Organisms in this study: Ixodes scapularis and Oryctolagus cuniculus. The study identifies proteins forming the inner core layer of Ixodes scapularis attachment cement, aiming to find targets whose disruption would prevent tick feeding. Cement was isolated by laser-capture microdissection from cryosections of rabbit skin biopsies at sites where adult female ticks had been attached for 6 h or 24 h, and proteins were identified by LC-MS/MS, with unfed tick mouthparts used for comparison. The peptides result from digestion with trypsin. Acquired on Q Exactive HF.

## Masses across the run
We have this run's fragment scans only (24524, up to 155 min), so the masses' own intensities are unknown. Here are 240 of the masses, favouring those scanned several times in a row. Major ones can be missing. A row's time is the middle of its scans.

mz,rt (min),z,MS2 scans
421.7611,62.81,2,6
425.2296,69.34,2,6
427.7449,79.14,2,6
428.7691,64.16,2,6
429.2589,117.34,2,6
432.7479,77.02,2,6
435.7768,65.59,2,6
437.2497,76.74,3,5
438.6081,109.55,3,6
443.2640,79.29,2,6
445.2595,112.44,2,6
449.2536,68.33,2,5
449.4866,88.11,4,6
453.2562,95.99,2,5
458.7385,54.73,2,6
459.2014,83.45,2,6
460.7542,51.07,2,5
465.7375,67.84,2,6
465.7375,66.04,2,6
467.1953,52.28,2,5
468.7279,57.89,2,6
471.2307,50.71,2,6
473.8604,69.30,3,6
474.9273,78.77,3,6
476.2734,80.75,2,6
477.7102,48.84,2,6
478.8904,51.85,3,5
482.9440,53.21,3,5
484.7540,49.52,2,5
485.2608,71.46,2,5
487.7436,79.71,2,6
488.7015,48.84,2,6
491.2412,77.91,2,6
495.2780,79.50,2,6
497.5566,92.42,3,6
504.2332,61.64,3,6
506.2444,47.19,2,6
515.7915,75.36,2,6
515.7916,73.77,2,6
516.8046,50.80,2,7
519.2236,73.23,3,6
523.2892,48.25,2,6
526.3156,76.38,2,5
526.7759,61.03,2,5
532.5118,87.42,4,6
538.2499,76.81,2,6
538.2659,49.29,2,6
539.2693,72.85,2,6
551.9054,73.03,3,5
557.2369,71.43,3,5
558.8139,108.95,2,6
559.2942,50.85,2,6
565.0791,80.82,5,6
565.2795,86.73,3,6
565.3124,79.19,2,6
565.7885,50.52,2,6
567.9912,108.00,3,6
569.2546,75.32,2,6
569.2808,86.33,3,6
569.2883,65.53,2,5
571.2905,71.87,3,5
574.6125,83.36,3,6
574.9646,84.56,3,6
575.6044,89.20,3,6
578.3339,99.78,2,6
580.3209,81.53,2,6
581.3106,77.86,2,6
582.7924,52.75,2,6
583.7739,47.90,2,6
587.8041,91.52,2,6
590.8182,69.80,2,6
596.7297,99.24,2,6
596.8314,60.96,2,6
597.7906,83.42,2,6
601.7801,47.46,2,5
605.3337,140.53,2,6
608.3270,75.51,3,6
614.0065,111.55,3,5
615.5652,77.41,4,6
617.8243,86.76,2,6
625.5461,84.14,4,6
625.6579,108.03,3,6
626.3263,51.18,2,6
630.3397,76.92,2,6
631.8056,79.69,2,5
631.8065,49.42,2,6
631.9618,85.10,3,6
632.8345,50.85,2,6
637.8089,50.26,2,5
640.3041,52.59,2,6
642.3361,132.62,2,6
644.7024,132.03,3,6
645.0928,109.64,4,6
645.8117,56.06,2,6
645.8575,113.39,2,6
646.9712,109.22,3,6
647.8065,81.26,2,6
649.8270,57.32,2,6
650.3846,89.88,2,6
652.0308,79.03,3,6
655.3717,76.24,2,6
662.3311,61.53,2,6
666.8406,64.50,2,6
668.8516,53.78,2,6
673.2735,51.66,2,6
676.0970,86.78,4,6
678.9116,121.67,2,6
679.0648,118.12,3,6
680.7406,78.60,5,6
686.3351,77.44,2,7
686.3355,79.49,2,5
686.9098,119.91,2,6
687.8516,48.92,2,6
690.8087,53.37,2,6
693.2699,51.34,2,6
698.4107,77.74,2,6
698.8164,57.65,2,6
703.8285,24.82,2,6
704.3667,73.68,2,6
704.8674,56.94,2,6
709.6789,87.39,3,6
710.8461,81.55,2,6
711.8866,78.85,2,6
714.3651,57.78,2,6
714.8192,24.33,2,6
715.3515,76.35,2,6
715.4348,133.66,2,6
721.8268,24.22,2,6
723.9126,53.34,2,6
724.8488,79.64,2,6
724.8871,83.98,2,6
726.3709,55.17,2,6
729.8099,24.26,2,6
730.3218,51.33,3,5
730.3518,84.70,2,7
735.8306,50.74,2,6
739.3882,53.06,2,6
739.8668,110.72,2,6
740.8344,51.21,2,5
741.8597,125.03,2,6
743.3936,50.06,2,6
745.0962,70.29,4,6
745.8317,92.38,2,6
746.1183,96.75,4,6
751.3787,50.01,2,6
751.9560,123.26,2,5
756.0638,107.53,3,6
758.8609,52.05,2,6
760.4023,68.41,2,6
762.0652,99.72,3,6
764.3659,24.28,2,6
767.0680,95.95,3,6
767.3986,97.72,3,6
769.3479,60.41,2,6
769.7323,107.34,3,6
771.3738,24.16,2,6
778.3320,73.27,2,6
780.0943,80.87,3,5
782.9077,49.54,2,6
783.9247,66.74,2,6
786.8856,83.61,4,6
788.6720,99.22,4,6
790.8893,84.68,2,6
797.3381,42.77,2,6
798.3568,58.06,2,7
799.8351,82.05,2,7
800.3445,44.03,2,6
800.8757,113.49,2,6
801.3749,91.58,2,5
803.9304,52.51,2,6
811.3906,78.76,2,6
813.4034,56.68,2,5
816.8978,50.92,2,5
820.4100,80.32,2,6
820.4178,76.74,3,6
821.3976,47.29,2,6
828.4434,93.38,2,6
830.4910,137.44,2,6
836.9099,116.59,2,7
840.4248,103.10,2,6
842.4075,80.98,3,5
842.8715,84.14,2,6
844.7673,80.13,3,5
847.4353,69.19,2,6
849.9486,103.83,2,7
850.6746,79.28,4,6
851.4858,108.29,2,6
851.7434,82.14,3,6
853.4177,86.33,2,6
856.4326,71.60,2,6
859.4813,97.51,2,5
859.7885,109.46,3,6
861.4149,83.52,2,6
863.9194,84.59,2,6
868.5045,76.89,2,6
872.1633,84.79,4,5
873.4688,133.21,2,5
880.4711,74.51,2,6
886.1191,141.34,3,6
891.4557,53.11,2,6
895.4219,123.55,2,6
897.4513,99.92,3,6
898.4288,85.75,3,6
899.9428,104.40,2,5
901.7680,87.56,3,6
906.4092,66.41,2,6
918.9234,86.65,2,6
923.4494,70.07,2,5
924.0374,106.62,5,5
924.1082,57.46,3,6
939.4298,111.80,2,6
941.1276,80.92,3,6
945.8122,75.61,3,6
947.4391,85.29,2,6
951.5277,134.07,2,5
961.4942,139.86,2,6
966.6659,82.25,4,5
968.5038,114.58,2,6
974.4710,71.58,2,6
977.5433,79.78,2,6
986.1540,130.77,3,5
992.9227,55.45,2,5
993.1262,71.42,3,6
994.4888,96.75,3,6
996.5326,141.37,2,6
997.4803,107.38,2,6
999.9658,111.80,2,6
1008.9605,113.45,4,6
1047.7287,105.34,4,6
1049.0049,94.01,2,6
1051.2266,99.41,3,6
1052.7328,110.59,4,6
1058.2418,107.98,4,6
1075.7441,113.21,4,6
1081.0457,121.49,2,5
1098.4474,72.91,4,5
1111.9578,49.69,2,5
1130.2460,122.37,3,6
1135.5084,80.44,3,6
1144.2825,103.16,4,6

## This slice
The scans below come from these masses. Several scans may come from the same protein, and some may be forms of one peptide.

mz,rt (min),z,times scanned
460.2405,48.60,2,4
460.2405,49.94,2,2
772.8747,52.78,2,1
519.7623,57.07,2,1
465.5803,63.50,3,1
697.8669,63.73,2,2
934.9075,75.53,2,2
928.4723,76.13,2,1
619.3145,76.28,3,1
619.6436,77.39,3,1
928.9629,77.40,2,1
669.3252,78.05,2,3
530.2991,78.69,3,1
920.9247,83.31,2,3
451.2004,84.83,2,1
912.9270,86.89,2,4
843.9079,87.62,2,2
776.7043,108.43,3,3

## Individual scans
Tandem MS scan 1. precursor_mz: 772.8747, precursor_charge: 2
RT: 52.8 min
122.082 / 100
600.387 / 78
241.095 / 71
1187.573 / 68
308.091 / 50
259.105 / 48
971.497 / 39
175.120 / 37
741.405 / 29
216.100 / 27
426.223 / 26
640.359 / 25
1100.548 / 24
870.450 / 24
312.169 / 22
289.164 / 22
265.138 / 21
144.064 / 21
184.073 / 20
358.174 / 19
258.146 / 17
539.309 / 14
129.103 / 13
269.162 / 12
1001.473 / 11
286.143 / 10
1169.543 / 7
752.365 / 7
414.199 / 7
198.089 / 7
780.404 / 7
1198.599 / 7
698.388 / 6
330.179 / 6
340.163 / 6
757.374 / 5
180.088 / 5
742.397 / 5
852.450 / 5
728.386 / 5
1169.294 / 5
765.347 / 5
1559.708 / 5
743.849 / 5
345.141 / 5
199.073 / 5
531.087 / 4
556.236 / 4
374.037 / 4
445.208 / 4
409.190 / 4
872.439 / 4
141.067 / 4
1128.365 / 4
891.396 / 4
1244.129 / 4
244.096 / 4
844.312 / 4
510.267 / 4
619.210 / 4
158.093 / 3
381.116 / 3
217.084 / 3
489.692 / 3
Assignments: no ion series assigned
Call: unassigned

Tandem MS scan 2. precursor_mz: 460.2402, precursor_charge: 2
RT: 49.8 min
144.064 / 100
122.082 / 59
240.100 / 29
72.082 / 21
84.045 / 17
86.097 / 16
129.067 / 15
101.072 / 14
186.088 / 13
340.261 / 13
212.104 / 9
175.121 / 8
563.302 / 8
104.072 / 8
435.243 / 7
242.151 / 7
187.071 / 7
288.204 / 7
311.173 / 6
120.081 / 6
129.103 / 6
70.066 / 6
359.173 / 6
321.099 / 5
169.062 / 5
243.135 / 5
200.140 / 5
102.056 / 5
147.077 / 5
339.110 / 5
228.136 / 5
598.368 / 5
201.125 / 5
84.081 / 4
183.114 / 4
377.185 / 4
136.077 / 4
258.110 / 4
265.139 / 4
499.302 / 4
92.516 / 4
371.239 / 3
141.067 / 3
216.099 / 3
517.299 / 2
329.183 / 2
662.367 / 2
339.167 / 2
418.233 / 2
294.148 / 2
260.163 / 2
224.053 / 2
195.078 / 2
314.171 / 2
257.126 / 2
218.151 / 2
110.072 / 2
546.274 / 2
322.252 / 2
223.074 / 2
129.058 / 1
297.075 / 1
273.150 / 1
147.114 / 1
Assignments:
175.121: y1 +R
288.204: y2 +L
435.243: y3 +M(+15.99)
563.302: y4 +Q
662.367: y5 +V
258.110: b2 +EQ
499.302: y4-CH4SO
546.274: y4-NH3
598.368: y5-CH4SO
240.100: b2-H2O
339.167: b3-H2O
102.056: a1
329.183: a3
72.082: V immonium
84.045: E-H2O immonium
86.097: L/I immonium
101.072: Q immonium
Call: EQVQM(+15.99)LR
ID confidence: almost certain, 98%
Protein: Putative troponin c (A0A4D5RZS5)

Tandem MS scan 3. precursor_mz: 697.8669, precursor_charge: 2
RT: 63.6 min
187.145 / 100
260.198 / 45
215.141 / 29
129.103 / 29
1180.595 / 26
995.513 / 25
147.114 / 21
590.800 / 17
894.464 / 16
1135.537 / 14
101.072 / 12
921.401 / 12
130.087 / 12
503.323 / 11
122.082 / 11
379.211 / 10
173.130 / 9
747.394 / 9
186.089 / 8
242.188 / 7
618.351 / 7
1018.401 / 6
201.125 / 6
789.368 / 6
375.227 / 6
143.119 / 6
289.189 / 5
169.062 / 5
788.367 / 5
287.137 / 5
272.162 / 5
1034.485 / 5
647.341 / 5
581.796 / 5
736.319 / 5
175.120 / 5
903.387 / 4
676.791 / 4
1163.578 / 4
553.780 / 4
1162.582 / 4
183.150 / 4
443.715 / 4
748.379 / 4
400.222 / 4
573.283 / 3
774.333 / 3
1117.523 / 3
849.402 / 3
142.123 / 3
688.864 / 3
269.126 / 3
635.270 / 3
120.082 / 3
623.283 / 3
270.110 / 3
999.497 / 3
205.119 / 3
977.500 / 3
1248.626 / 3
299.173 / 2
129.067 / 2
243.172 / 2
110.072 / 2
Assignments:
147.114: y1 +K
260.198: y2 +L
375.227: y3 +D
503.323: y4 +K
618.351: y5 +D
747.394: y6 +E
894.464: y7 +F
995.513: y8 +T
1180.595: y10 +GQ
590.800: y10(2+)
647.341: y11(2+) +L
215.141: b2 +TL
272.162: b3 +G
400.222: b4 +Q
1135.537: b10
1248.626: b11 +L
129.103: y1-H2O
130.087: y1-NH3
242.188: y2-H2O
243.172: y2-NH3
977.500: y8-H2O
553.780: y9-NH3(2+)
1162.582: y10-H2O
581.796: y10-H2O(2+)
1117.523: b10-H2O
187.145: a2
688.864: precursor-H2O(2+)
186.089: int. GQ
269.126: int. GQT-H2O
287.137: int. GQT
299.173: int. LGQ
101.072: Q immonium
120.082: F immonium
1163.578: y10-H2O M+1
Call: TLGQTFEDKDLK
ID confidence: almost certain, 99%
Protein: Putative troponin c (A0A4D5RZS5)

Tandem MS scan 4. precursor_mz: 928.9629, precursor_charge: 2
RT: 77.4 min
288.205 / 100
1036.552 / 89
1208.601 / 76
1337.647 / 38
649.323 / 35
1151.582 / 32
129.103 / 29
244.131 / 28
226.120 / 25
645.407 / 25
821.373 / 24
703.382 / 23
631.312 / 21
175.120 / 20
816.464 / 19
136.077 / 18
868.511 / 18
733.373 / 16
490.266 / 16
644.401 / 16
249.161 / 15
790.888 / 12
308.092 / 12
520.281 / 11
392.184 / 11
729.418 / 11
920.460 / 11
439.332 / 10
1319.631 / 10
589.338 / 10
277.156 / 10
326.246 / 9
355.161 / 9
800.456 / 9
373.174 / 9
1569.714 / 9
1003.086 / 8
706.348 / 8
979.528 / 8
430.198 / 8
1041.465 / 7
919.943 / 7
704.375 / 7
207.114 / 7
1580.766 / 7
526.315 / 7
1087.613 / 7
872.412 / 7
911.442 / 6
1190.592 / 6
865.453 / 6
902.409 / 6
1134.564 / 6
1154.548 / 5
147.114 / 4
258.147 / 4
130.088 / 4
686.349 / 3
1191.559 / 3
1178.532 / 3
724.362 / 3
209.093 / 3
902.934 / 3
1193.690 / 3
Assignments:
175.120: y1 +R
288.205: y2 +L
490.266: y4 +SD
589.338: y5 +V
703.382: y6 +N
816.464: y7 +I
979.528: y8 +Y
1036.552: y9 +G
1151.582: y10 +N(+0.98)
1208.601: y11 +G
1337.647: y12 +E
733.373: y13(2+) +K
1580.766: y14 +D
790.888: y14(2+)
872.412: y15(2+) +Y
277.156: b2 +LY
392.184: b3 +D
520.281: b4 +K
649.323: b5 +E
706.348: b6 +G
821.373: b7 +N(+0.98)
1041.465: b9 +GY
1154.548: b10 +I
1569.714: b14
686.349: y6-NH3
1134.564: y10-NH3
1190.592: y11-H2O
1319.631: y12-H2O
724.362: y13-H2O(2+)
631.312: b5-H2O
249.161: a2
920.460: precursor-NH3(2+)
244.131: int. DK
258.147: int. KE
373.174: int. DKE
430.198: int. DKEG
136.077: Y immonium
Call: LYDKEGN(+0.98)GYINVSDLR
ID confidence: almost certain, 99%
Protein: Putative troponin c (A0A4D5RZS5)

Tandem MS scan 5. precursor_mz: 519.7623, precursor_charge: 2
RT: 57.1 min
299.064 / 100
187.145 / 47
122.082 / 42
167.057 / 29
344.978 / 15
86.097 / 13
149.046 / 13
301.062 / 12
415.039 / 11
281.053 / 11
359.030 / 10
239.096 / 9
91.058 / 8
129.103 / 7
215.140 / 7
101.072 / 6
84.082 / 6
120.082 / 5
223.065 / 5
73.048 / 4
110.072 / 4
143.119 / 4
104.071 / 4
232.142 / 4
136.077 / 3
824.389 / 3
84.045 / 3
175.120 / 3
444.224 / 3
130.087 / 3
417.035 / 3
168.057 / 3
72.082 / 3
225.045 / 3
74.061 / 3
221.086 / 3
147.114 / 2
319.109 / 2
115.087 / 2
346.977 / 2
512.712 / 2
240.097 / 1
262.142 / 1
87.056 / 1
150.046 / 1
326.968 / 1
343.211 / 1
Relative to scan 3, this peptide measures about 356.21 Da lighter. Shared peaks include scan 3's b2 and y1. Moved by the same mass: that scan's y5 to 262.142 (y2 here), y10 to 824.389 (y7 here).
Assignments:
147.114: y1 +K
262.142: y2 +D
824.389: y7
215.140: b2 +TL
129.103: y1-H2O
130.087: y1-NH3
74.061: a1
187.145: a2
84.045: E-H2O immonium
84.082: K-NH3 immonium
86.097: L/I immonium
101.072: Q immonium
120.082: F immonium
Call: TLGQTFEDK
ID confidence: highly likely, 90%
Protein: Putative troponin c (A0A4D5RZS5)

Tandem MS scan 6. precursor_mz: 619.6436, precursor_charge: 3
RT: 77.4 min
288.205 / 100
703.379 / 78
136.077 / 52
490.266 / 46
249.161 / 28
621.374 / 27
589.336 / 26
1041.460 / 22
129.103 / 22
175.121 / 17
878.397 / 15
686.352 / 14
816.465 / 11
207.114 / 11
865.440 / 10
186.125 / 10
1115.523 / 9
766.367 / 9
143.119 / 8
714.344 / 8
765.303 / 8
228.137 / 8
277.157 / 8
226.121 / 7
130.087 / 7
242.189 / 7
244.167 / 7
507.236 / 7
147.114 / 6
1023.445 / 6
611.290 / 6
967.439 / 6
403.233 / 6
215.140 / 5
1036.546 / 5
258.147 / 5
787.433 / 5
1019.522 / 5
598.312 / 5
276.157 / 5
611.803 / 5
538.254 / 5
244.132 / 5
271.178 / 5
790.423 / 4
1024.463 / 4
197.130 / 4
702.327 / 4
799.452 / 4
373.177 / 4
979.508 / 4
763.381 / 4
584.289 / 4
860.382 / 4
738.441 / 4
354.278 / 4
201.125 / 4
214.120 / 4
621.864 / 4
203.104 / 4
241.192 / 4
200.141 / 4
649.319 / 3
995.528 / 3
Same neutral mass as scan 4, at another charge and at about the same time. The peaks in common include scan 4's b9, y1, y2, y4, y5, y6, y7 and y9.
Assignments:
175.121: y1 +R
288.205: y2 +L
403.233: y3 +D
490.266: y4 +S
589.336: y5 +V
703.379: y6 +N
816.465: y7 +I
1036.546: y9 +GY
277.157: b2 +LY
649.319: b5 +DKE
878.397: b8 +GN(+0.98)G
1041.460: b9 +Y
271.178: y2-NH3
686.352: y6-NH3
1019.522: y9-NH3
860.382: b8-H2O
1023.445: b9-H2O
249.161: a2
186.125: int. NV-CO
200.141: int. IN-CO
214.120: int. NV
228.137: int. IN
244.132: int. DK
258.147: int. KE
373.177: int. DKE
136.077: Y immonium
Call: LYDKEGN(+0.98)GYINVSDLR
ID confidence: highly likely, 95%
Protein: Putative troponin c (A0A4D5RZS5)

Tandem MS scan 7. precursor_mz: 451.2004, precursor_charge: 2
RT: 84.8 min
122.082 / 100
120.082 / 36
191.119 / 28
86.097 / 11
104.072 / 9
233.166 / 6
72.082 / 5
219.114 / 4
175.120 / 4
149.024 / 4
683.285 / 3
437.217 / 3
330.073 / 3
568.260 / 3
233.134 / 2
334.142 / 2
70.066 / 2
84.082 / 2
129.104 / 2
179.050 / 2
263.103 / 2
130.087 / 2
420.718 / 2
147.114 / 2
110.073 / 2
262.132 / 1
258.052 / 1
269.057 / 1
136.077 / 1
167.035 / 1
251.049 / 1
Assignments:
175.120: y1 +R
437.217: y3 +FD
568.260: y4 +M
683.285: y5 +D
219.114: b2 +AF
334.142: b3 +D
191.119: a2
120.082: F immonium
Call: AFDMFDR
ID confidence: almost certain, 98%
Protein: Putative troponin c (A0A4D5RZS5)

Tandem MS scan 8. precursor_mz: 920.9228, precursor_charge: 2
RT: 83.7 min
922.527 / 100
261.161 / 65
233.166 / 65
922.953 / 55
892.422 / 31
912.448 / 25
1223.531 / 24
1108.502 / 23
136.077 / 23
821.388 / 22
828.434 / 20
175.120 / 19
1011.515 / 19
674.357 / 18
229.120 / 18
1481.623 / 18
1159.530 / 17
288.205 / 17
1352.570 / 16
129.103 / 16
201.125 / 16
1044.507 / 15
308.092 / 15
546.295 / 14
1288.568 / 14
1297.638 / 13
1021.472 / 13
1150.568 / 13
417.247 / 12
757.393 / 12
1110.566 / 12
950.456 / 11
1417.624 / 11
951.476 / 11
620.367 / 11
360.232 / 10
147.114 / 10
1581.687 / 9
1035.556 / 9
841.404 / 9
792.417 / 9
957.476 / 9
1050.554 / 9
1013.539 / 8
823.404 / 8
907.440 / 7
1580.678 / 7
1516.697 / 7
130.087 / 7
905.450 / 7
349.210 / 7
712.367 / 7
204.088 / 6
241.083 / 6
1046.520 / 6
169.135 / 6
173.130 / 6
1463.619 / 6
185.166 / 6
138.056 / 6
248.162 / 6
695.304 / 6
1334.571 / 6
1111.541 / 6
Assignments:
175.120: y1 +R
288.205: y2 +L
417.247: y3 +E
546.295: y4 +E
674.357: y5 +Q
821.388: y6 +M(+15.99)
892.422: y7 +A
1021.472: y8 +E
1108.502: y9 +S
1223.531: y10 +D
1352.570: y11 +E
1481.623: y12 +E
1580.678: y13 +V
261.161: b2 +FL
360.232: b3 +V
757.393: y6-CH4SO
957.476: y8-CH4SO
1044.507: y9-CH4SO
1159.530: y10-CH4SO
1288.568: y11-CH4SO
1334.571: y11-H2O
1417.624: y12-CH4SO
1463.619: y12-H2O
1516.697: y13-CH4SO
233.166: a2
1581.687: y13 M+1
Call: FLVEEDSEAM(+15.99)QEELR
ID confidence: almost certain, 99%
Protein: Putative troponin c (A0A4D5RZS5)

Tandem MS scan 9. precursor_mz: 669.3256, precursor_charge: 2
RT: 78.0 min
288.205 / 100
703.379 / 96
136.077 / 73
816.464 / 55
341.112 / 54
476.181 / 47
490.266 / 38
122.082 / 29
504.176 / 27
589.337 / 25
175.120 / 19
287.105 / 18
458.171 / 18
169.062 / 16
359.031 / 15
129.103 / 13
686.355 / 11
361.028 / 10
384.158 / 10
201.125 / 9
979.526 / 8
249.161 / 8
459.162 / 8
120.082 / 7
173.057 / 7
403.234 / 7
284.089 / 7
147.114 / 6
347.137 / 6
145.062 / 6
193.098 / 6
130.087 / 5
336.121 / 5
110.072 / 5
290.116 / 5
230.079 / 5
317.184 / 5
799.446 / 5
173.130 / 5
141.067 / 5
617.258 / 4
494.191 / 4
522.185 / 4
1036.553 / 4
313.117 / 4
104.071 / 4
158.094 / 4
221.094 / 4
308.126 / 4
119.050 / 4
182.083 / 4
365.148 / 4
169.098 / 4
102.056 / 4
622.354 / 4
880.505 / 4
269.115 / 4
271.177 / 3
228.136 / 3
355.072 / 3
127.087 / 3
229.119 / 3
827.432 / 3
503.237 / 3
Against scan 6, the neutral mass is about 519.27 Da lighter. Recurring here: that scan's y1, y2, y3, y4, y5, y6, y7 and y9. Moved by the same mass: that scan's b9 to 522.185 (b5 here).
Assignments:
175.120: y1 +R
288.205: y2 +L
403.234: y3 +D
490.266: y4 +S
589.337: y5 +V
703.379: y6 +N
816.464: y7 +I
979.526: y8 +Y
1036.553: y9 +G
522.185: b5
158.094: y1-NH3
271.177: y2-NH3
686.355: y6-NH3
169.062: b2-H2O
284.089: b3-H2O
341.112: b4-H2O
504.176: b5-H2O
617.258: b6-H2O
102.056: a1
494.191: a5
145.062: int. GN(+0.98)-CO
173.057: int. GN(+0.98)
193.098: int. GY-CO
201.125: int. DL-CO
221.094: int. GY
228.136: int. IN
229.119: int. DL
230.079: int. GN(+0.98)G
336.121: int. N(+0.98)GY
136.077: Y immonium
Call: EGN(+0.98)GYINVSDLR
ID confidence: almost certain, 99%
Protein: Putative troponin c (A0A4D5RZS5)

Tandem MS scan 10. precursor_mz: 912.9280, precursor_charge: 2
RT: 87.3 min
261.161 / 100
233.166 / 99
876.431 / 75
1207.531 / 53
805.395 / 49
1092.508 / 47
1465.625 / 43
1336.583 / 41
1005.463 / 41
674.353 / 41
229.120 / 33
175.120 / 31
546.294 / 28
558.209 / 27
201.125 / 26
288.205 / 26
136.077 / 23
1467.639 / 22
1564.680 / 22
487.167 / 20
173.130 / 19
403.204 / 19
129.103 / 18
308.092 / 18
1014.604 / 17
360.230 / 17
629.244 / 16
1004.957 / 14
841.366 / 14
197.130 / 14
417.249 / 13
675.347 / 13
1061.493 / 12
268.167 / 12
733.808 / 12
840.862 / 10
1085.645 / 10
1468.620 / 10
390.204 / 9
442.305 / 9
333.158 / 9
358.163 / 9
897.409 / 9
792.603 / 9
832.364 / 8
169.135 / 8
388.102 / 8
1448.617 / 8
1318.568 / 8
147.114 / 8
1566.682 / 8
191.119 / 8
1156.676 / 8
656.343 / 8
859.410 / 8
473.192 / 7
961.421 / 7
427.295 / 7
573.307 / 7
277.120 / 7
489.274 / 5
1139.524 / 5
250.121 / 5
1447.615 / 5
Compared with scan 8, the neutral mass is about 15.99 Da lighter. Shared peaks include scan 8's b2, b3, y1, y2, y3, y4 and y5. Moved by the same mass: scan 8's y6 to 805.395, y7 to 876.431, y9 to 1092.508, y10 to 1207.531, y11 to 1336.583.
Assignments:
175.120: y1 +R
288.205: y2 +L
417.249: y3 +E
546.294: y4 +E
674.353: y5 +Q
805.395: y6 +M
876.431: y7 +A
1092.508: y9 +SE
1207.531: y10 +D
1336.583: y11 +E
1465.625: y12 +E
1564.680: y13 +V
261.161: b2 +FL
360.230: b3 +V
489.274: b4 +E
656.343: y5-H2O
859.410: y7-NH3
1318.568: y11-H2O
1447.615: y12-H2O
233.166: a2
201.125: int. VE-CO
229.120: int. VE
358.163: int. VEE
473.192: int. VEED
1448.617: y12-H2O M+1
Call: FLVEEDSEAMQEELR
ID confidence: almost certain, 99%
Protein: Putative troponin c (A0A4D5RZS5)

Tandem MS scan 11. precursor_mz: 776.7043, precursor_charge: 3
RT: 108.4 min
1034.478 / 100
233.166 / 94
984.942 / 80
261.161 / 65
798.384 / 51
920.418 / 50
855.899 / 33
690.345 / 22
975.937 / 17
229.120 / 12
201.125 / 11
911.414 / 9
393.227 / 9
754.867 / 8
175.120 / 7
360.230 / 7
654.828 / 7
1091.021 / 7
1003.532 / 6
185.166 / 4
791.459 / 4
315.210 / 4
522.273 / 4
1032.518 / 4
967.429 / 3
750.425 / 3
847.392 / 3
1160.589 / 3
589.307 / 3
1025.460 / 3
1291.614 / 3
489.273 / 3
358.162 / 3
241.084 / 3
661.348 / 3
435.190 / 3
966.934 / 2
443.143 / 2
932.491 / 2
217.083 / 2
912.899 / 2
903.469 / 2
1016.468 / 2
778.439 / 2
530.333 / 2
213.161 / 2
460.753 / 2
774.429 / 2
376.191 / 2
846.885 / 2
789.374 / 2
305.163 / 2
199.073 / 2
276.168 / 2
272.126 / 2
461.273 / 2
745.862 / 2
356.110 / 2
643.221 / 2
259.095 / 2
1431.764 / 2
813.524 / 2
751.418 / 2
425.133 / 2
Against scan 10, the neutral mass is about 503.25 Da heavier. Shared peaks include scan 10's b2, b3, b4 and y1. Shifted by that mass: that scan's y2 to 791.459 (y6 here).
Assignments:
175.120: y1 +R
393.227: y3 +AF
522.273: y4 +E
791.459: y6 +LR
460.753: y7(2+) +E
589.307: y9(2+) +QE
654.828: y10(2+) +M
690.345: y11(2+) +A
754.867: y12(2+) +E
798.384: y13(2+) +S
855.899: y14(2+) +D
920.418: y15(2+) +E
984.942: y16(2+) +E
1034.478: y17(2+) +V
1091.021: y18(2+) +L
261.161: b2 +FL
360.230: b3 +V
489.273: b4 +E
305.163: y2-NH3
661.348: y5-NH3
774.429: y6-NH3
903.469: y7-NH3
1032.518: y8-NH3
1160.589: y9-NH3
1291.614: y10-NH3
745.862: y12-H2O(2+)
789.374: y13-H2O(2+)
846.885: y14-H2O(2+)
847.392: y14-NH3(2+)
911.414: y15-H2O(2+)
975.937: y16-H2O(2+)
233.166: a2
185.166: int. LV-CO
199.073: int. SE-H2O
201.125: int. VE-CO
213.161: int. LV
217.083: int. SE
229.120: int. VE
241.084: int. EE-H2O
259.095: int. EE
358.162: int. VEE
Call: FLVEEDSEAMQEELREAFR
ID confidence: almost certain, 99%
Protein: Putative troponin c (A0A4D5RZS5)

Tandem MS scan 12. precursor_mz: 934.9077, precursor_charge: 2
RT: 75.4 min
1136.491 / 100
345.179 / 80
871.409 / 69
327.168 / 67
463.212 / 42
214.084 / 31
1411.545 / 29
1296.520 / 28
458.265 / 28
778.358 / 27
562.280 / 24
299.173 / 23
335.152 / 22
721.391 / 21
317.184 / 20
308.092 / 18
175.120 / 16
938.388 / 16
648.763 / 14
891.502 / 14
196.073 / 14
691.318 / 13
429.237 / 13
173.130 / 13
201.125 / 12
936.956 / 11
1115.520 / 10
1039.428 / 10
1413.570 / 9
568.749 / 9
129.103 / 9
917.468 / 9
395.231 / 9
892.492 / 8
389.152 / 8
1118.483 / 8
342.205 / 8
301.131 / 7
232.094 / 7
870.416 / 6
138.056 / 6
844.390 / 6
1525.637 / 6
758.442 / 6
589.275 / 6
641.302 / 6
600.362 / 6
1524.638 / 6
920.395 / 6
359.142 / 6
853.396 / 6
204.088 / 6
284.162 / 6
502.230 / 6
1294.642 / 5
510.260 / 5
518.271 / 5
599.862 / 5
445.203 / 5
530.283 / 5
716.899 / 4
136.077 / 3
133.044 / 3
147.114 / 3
Assignments: no ion series assigned
Call: no peptide assigned

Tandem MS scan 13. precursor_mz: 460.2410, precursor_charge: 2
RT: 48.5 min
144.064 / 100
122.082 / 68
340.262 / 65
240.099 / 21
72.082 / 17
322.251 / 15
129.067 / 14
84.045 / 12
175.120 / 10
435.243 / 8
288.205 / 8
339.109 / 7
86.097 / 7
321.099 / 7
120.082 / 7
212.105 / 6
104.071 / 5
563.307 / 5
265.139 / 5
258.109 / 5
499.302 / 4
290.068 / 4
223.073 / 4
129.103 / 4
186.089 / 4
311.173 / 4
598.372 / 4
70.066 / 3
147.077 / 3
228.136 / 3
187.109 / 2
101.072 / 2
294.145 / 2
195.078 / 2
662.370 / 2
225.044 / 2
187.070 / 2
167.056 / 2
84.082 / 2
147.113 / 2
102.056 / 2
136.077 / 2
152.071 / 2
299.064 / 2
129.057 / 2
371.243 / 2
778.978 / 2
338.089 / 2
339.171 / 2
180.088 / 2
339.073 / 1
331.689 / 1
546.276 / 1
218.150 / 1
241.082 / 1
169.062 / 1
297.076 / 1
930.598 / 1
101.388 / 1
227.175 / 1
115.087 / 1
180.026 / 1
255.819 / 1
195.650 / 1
The same precursor as scan 2. Recurring here: that scan's b2, y1, y2, y3, y4 and y5.
Assignments:
175.120: y1 +R
288.205: y2 +L
435.243: y3 +M(+15.99)
563.307: y4 +Q
662.370: y5 +V
331.689: y5(2+)
258.109: b2 +EQ
371.243: y3-CH4SO
499.302: y4-CH4SO
546.276: y4-NH3
598.372: y5-CH4SO
240.099: b2-H2O
241.082: b2-NH3
339.171: b3-H2O
102.056: a1
72.082: V immonium
84.045: E-H2O immonium
86.097: L/I immonium
101.072: Q immonium
Call: EQVQM(+15.99)LR
ID confidence: almost certain, 99%
Protein: Putative troponin c (A0A4D5RZS5)

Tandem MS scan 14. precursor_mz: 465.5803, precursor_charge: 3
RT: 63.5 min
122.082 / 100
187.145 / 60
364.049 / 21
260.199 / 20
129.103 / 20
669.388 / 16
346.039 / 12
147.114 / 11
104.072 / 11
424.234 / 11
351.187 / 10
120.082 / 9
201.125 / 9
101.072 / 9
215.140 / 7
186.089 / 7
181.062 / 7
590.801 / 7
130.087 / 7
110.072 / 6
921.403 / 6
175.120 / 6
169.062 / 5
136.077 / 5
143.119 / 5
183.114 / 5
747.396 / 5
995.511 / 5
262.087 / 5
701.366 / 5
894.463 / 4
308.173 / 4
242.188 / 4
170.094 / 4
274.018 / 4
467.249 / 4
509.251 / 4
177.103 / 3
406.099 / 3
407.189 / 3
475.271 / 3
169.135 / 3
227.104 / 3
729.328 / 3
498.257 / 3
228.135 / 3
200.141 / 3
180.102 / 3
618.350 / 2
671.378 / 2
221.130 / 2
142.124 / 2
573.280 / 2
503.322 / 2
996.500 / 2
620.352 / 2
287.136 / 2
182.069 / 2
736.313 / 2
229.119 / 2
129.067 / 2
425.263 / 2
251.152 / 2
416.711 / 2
Same neutral mass as scan 3, in a different charge state and at about the same time. Recurring here: that scan's y1, y2, y4, y5, y6, y7, y8 and y10(2+).
Assignments:
147.114: y1 +K
260.199: y2 +L
503.322: y4 +KD
618.350: y5 +D
747.396: y6 +E
894.463: y7 +F
995.511: y8 +T
498.257: y8(2+)
590.801: y10(2+) +GQ
215.140: b2 +TL
129.103: y1-H2O
130.087: y1-NH3
242.188: y2-H2O
187.145: a2
287.136: int. GQT
101.072: Q immonium
120.082: F immonium
Call: TLGQTFEDKDLK
ID confidence: almost certain, 99%
Protein: Putative troponin c (A0A4D5RZS5)

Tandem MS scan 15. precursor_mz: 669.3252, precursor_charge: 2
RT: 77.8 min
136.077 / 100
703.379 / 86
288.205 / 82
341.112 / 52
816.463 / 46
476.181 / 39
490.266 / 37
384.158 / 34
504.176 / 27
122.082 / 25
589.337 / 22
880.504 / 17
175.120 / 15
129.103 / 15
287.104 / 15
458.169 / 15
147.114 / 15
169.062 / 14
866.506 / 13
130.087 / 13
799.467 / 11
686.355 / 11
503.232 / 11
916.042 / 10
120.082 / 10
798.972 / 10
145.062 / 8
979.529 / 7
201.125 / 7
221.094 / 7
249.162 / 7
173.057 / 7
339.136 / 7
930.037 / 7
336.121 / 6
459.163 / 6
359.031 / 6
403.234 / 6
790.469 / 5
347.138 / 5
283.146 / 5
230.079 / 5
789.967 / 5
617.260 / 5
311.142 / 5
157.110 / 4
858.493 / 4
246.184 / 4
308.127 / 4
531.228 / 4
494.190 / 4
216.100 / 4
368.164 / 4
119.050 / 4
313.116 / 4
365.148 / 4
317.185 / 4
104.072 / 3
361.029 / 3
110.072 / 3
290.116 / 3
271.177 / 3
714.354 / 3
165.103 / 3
The same precursor as scan 9 and at about the same time. Recurring here: scan 9's y1, y2, y3, y4, y5, y6, y7 and y8.
Assignments:
175.120: y1 +R
288.205: y2 +L
403.234: y3 +D
490.266: y4 +S
589.337: y5 +V
703.379: y6 +N
816.463: y7 +I
979.529: y8 +Y
157.110: y1-H2O
271.177: y2-NH3
686.355: y6-NH3
169.062: b2-H2O
341.112: b4-H2O
504.176: b5-H2O
617.260: b6-H2O
145.062: int. GN(+0.98)-CO
173.057: int. GN(+0.98)
221.094: int. GY
230.079: int. GN(+0.98)G
336.121: int. N(+0.98)GY
136.077: Y immonium
Call: EGN(+0.98)GYINVSDLR
ID confidence: almost certain, 99%
Protein: Putative troponin c (A0A4D5RZS5)

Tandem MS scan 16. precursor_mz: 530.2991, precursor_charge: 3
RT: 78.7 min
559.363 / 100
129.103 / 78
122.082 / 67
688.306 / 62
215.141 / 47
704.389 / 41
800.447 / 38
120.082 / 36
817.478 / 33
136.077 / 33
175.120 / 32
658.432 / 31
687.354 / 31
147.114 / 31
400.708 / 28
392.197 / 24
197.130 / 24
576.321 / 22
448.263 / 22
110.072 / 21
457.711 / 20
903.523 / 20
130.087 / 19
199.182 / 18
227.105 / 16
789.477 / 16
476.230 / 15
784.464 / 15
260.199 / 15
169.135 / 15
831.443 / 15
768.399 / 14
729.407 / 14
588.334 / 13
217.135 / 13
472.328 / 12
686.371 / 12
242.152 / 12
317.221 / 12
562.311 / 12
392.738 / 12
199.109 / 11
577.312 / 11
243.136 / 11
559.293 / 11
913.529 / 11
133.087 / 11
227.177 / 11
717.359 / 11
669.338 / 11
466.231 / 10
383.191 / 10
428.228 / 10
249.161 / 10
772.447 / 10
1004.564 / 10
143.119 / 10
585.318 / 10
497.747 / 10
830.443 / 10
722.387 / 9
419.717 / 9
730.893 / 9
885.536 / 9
Assignments:
175.120: y1 +R
472.328: y4 +AIL
559.363: y5 +S
658.432: y6 +V
789.477: y7 +M
903.523: y8 +N
1004.564: y9 +T
730.893: y13(2+)
448.263: b4
585.318: b5 +H
686.371: b6 +T
400.708: b7(2+) +N
466.231: b8(2+) +M
559.293: b10(2+) +VS
772.447: y7-NH3
562.311: y10-H2O(2+)
722.387: y13-NH3(2+)
669.338: b6-NH3
392.197: b7-NH3(2+)
457.711: b8-NH3(2+)
110.072: H immonium
136.077: Y immonium
Call: KGYVHTNMVSAILR
ID confidence: highly likely, 90%
Protein: Putative troponin c (A0A4D5RZS5)

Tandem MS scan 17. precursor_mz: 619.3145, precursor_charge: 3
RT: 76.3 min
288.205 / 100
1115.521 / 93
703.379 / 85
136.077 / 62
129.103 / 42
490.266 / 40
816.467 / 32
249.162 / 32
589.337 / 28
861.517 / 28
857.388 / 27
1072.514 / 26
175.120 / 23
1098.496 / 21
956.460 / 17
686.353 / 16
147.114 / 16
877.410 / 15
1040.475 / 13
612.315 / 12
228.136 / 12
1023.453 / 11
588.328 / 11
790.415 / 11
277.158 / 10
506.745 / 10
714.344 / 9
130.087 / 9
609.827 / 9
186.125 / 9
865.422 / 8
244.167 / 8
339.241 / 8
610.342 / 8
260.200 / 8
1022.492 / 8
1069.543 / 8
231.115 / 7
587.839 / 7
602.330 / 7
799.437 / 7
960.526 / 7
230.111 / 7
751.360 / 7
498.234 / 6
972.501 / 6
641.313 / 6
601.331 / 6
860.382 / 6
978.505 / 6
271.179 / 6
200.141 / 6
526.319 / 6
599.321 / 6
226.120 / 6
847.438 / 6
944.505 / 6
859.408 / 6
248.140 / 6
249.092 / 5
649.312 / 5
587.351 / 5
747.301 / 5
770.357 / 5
Relative to scan 6, this peptide measures about 0.99 Da lighter. Recurring here: scan 6's b2, y1, y2, y4, y5, y6 and y7. Shifted by that mass: scan 6's b8 to 877.410, b9 to 1040.475.
Assignments:
175.120: y1 +R
288.205: y2 +L
490.266: y4 +SD
589.337: y5 +V
703.379: y6 +N
816.467: y7 +I
277.158: b2 +LY
877.410: b8
1040.475: b9 +Y
271.179: y2-NH3
686.353: y6-NH3
799.437: y7-NH3
859.408: b8-H2O
860.382: b8-NH3
1023.453: b9-NH3
249.162: a2
200.141: int. IN-CO
228.136: int. IN
136.077: Y immonium
Call: LYDKEGNGYINVSDLR
ID confidence: almost certain, 99%
Protein: Putative troponin c (A0A4D5RZS5)

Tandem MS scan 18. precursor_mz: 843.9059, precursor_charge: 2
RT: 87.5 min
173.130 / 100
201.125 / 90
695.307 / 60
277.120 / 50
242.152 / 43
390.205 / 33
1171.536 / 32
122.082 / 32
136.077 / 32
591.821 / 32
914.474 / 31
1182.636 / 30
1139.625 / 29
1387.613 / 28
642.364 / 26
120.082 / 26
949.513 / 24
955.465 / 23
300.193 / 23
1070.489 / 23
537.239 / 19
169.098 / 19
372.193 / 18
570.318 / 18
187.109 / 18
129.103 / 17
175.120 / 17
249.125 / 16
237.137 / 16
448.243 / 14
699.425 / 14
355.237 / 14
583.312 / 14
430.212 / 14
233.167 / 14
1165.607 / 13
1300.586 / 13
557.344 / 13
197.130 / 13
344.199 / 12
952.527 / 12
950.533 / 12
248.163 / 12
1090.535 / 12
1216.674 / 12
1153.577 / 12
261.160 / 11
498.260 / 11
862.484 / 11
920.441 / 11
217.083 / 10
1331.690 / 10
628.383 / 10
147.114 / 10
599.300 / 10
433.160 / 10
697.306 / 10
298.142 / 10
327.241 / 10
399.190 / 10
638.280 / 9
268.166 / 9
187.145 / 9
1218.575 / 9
Assignments: no ion series assigned
Call: unknown

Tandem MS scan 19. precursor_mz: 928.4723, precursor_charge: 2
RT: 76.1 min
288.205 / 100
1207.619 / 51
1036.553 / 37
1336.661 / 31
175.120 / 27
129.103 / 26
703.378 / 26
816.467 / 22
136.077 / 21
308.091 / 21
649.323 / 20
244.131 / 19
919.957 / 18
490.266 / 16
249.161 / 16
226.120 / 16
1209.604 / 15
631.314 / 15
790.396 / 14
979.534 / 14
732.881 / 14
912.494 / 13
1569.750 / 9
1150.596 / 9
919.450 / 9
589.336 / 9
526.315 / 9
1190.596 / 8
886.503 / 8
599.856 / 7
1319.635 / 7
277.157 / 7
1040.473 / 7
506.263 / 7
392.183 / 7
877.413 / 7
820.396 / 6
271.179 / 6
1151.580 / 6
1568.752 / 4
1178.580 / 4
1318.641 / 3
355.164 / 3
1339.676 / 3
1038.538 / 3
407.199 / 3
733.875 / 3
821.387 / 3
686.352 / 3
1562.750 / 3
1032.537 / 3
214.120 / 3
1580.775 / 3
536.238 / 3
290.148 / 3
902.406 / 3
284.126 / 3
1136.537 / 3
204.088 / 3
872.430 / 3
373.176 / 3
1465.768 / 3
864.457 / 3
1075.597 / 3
The same neutral mass as scan 17, in a different charge state and at about the same time. The peaks in common include that scan's b8, b9, y1, y2, y4, y5, y6 and y7.
Assignments:
175.120: y1 +R
288.205: y2 +L
490.266: y4 +SD
589.336: y5 +V
703.378: y6 +N
816.467: y7 +I
979.534: y8 +Y
1036.553: y9 +G
1150.596: y10 +N
1207.619: y11 +G
1336.661: y12 +E
732.881: y13(2+) +K
790.396: y14(2+) +D
277.157: b2 +LY
392.183: b3 +D
649.323: b5 +KE
820.396: b7 +GN
877.413: b8 +G
1040.473: b9 +Y
271.179: y2-NH3
686.352: y6-NH3
1190.596: y11-NH3
1318.641: y12-H2O
1319.635: y12-NH3
1562.750: y14-NH3
631.314: b5-H2O
1136.537: b10-NH3
249.161: a2
919.957: precursor-NH3(2+)
214.120: int. NV
244.131: int. DK
355.164: int. DKE-H2O
373.176: int. DKE
407.199: int. YDK
536.238: int. YDKE
136.077: Y immonium
Call: LYDKEGNGYINVSDLR
ID confidence: almost certain, 99%
Protein: Putative troponin c (A0A4D5RZS5)

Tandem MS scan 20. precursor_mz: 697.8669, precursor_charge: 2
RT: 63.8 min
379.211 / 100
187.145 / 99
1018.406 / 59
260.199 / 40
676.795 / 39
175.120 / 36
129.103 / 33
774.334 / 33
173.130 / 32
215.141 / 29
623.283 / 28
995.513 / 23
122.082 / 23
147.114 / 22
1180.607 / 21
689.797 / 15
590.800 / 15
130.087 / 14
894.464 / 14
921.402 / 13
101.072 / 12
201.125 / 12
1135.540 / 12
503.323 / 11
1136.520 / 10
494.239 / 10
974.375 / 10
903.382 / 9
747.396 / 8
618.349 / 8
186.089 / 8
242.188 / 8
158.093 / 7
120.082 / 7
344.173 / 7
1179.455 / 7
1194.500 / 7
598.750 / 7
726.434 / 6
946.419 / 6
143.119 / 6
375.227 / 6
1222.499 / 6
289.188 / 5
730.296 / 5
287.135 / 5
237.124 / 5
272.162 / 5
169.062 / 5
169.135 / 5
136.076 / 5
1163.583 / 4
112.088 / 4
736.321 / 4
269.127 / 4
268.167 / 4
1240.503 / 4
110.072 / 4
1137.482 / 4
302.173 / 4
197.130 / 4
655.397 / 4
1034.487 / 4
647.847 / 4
The same precursor as scan 3 and at about the same time. Shared peaks include scan 3's y2, y3, y4, y5, y6, y7, y8 and y10(2+).
Assignments:
147.114: y1 +K
260.199: y2 +L
375.227: y3 +D
503.323: y4 +K
618.349: y5 +D
747.396: y6 +E
894.464: y7 +F
995.513: y8 +T
590.800: y10(2+) +GQ
215.141: b2 +TL
272.162: b3 +G
1135.540: b10
129.103: y1-H2O
130.087: y1-NH3
242.188: y2-H2O
197.130: b2-H2O
187.145: a2
269.127: int. GQT-H2O
287.135: int. GQT
101.072: Q immonium
120.082: F immonium
Call: TLGQTFEDKDLK
ID confidence: almost certain, 99%
Protein: Putative troponin c (A0A4D5RZS5)

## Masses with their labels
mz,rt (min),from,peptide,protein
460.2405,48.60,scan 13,EQVQM(+15.99)LR,Putative troponin c (A0A4D5RZS5)
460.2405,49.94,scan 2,EQVQM(+15.99)LR,Putative troponin c (A0A4D5RZS5)
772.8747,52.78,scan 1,unknown,-
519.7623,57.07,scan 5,TLGQTFEDK,Putative troponin c (A0A4D5RZS5)
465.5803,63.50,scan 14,TLGQTFEDKDLK,Putative troponin c (A0A4D5RZS5)
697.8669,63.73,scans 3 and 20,TLGQTFEDKDLK,Putative troponin c (A0A4D5RZS5)
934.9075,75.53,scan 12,unknown,-
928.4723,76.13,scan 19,LYDKEGNGYINVSDLR,Putative troponin c (A0A4D5RZS5)
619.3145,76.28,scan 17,LYDKEGNGYINVSDLR,Putative troponin c (A0A4D5RZS5)
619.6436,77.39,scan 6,LYDKEGN(+0.98)GYINVSDLR,Putative troponin c (A0A4D5RZS5)
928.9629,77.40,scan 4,LYDKEGN(+0.98)GYINVSDLR,Putative troponin c (A0A4D5RZS5)
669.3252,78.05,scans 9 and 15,EGN(+0.98)GYINVSDLR,Putative troponin c (A0A4D5RZS5)
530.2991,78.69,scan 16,KGYVHTNMVSAILR,Putative troponin c (A0A4D5RZS5)
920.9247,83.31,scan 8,FLVEEDSEAM(+15.99)QEELR,Putative troponin c (A0A4D5RZS5)
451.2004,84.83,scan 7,AFDMFDR,Putative troponin c (A0A4D5RZS5)
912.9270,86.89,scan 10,FLVEEDSEAMQEELR,Putative troponin c (A0A4D5RZS5)
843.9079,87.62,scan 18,unknown,-
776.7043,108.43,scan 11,FLVEEDSEAMQEELREAFR,Putative troponin c (A0A4D5RZS5)

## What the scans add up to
- Scans 2, 3, 4, 5, 6, 7, 8, 9, 10, 11, 13, 14, 15, 16, 17, 19 and 20: 9 peptides of Putative troponin c (A0A4D5RZS5). These scans cover residues 111-117, 119-125, 128-153 and 179-213 of its 255 residues.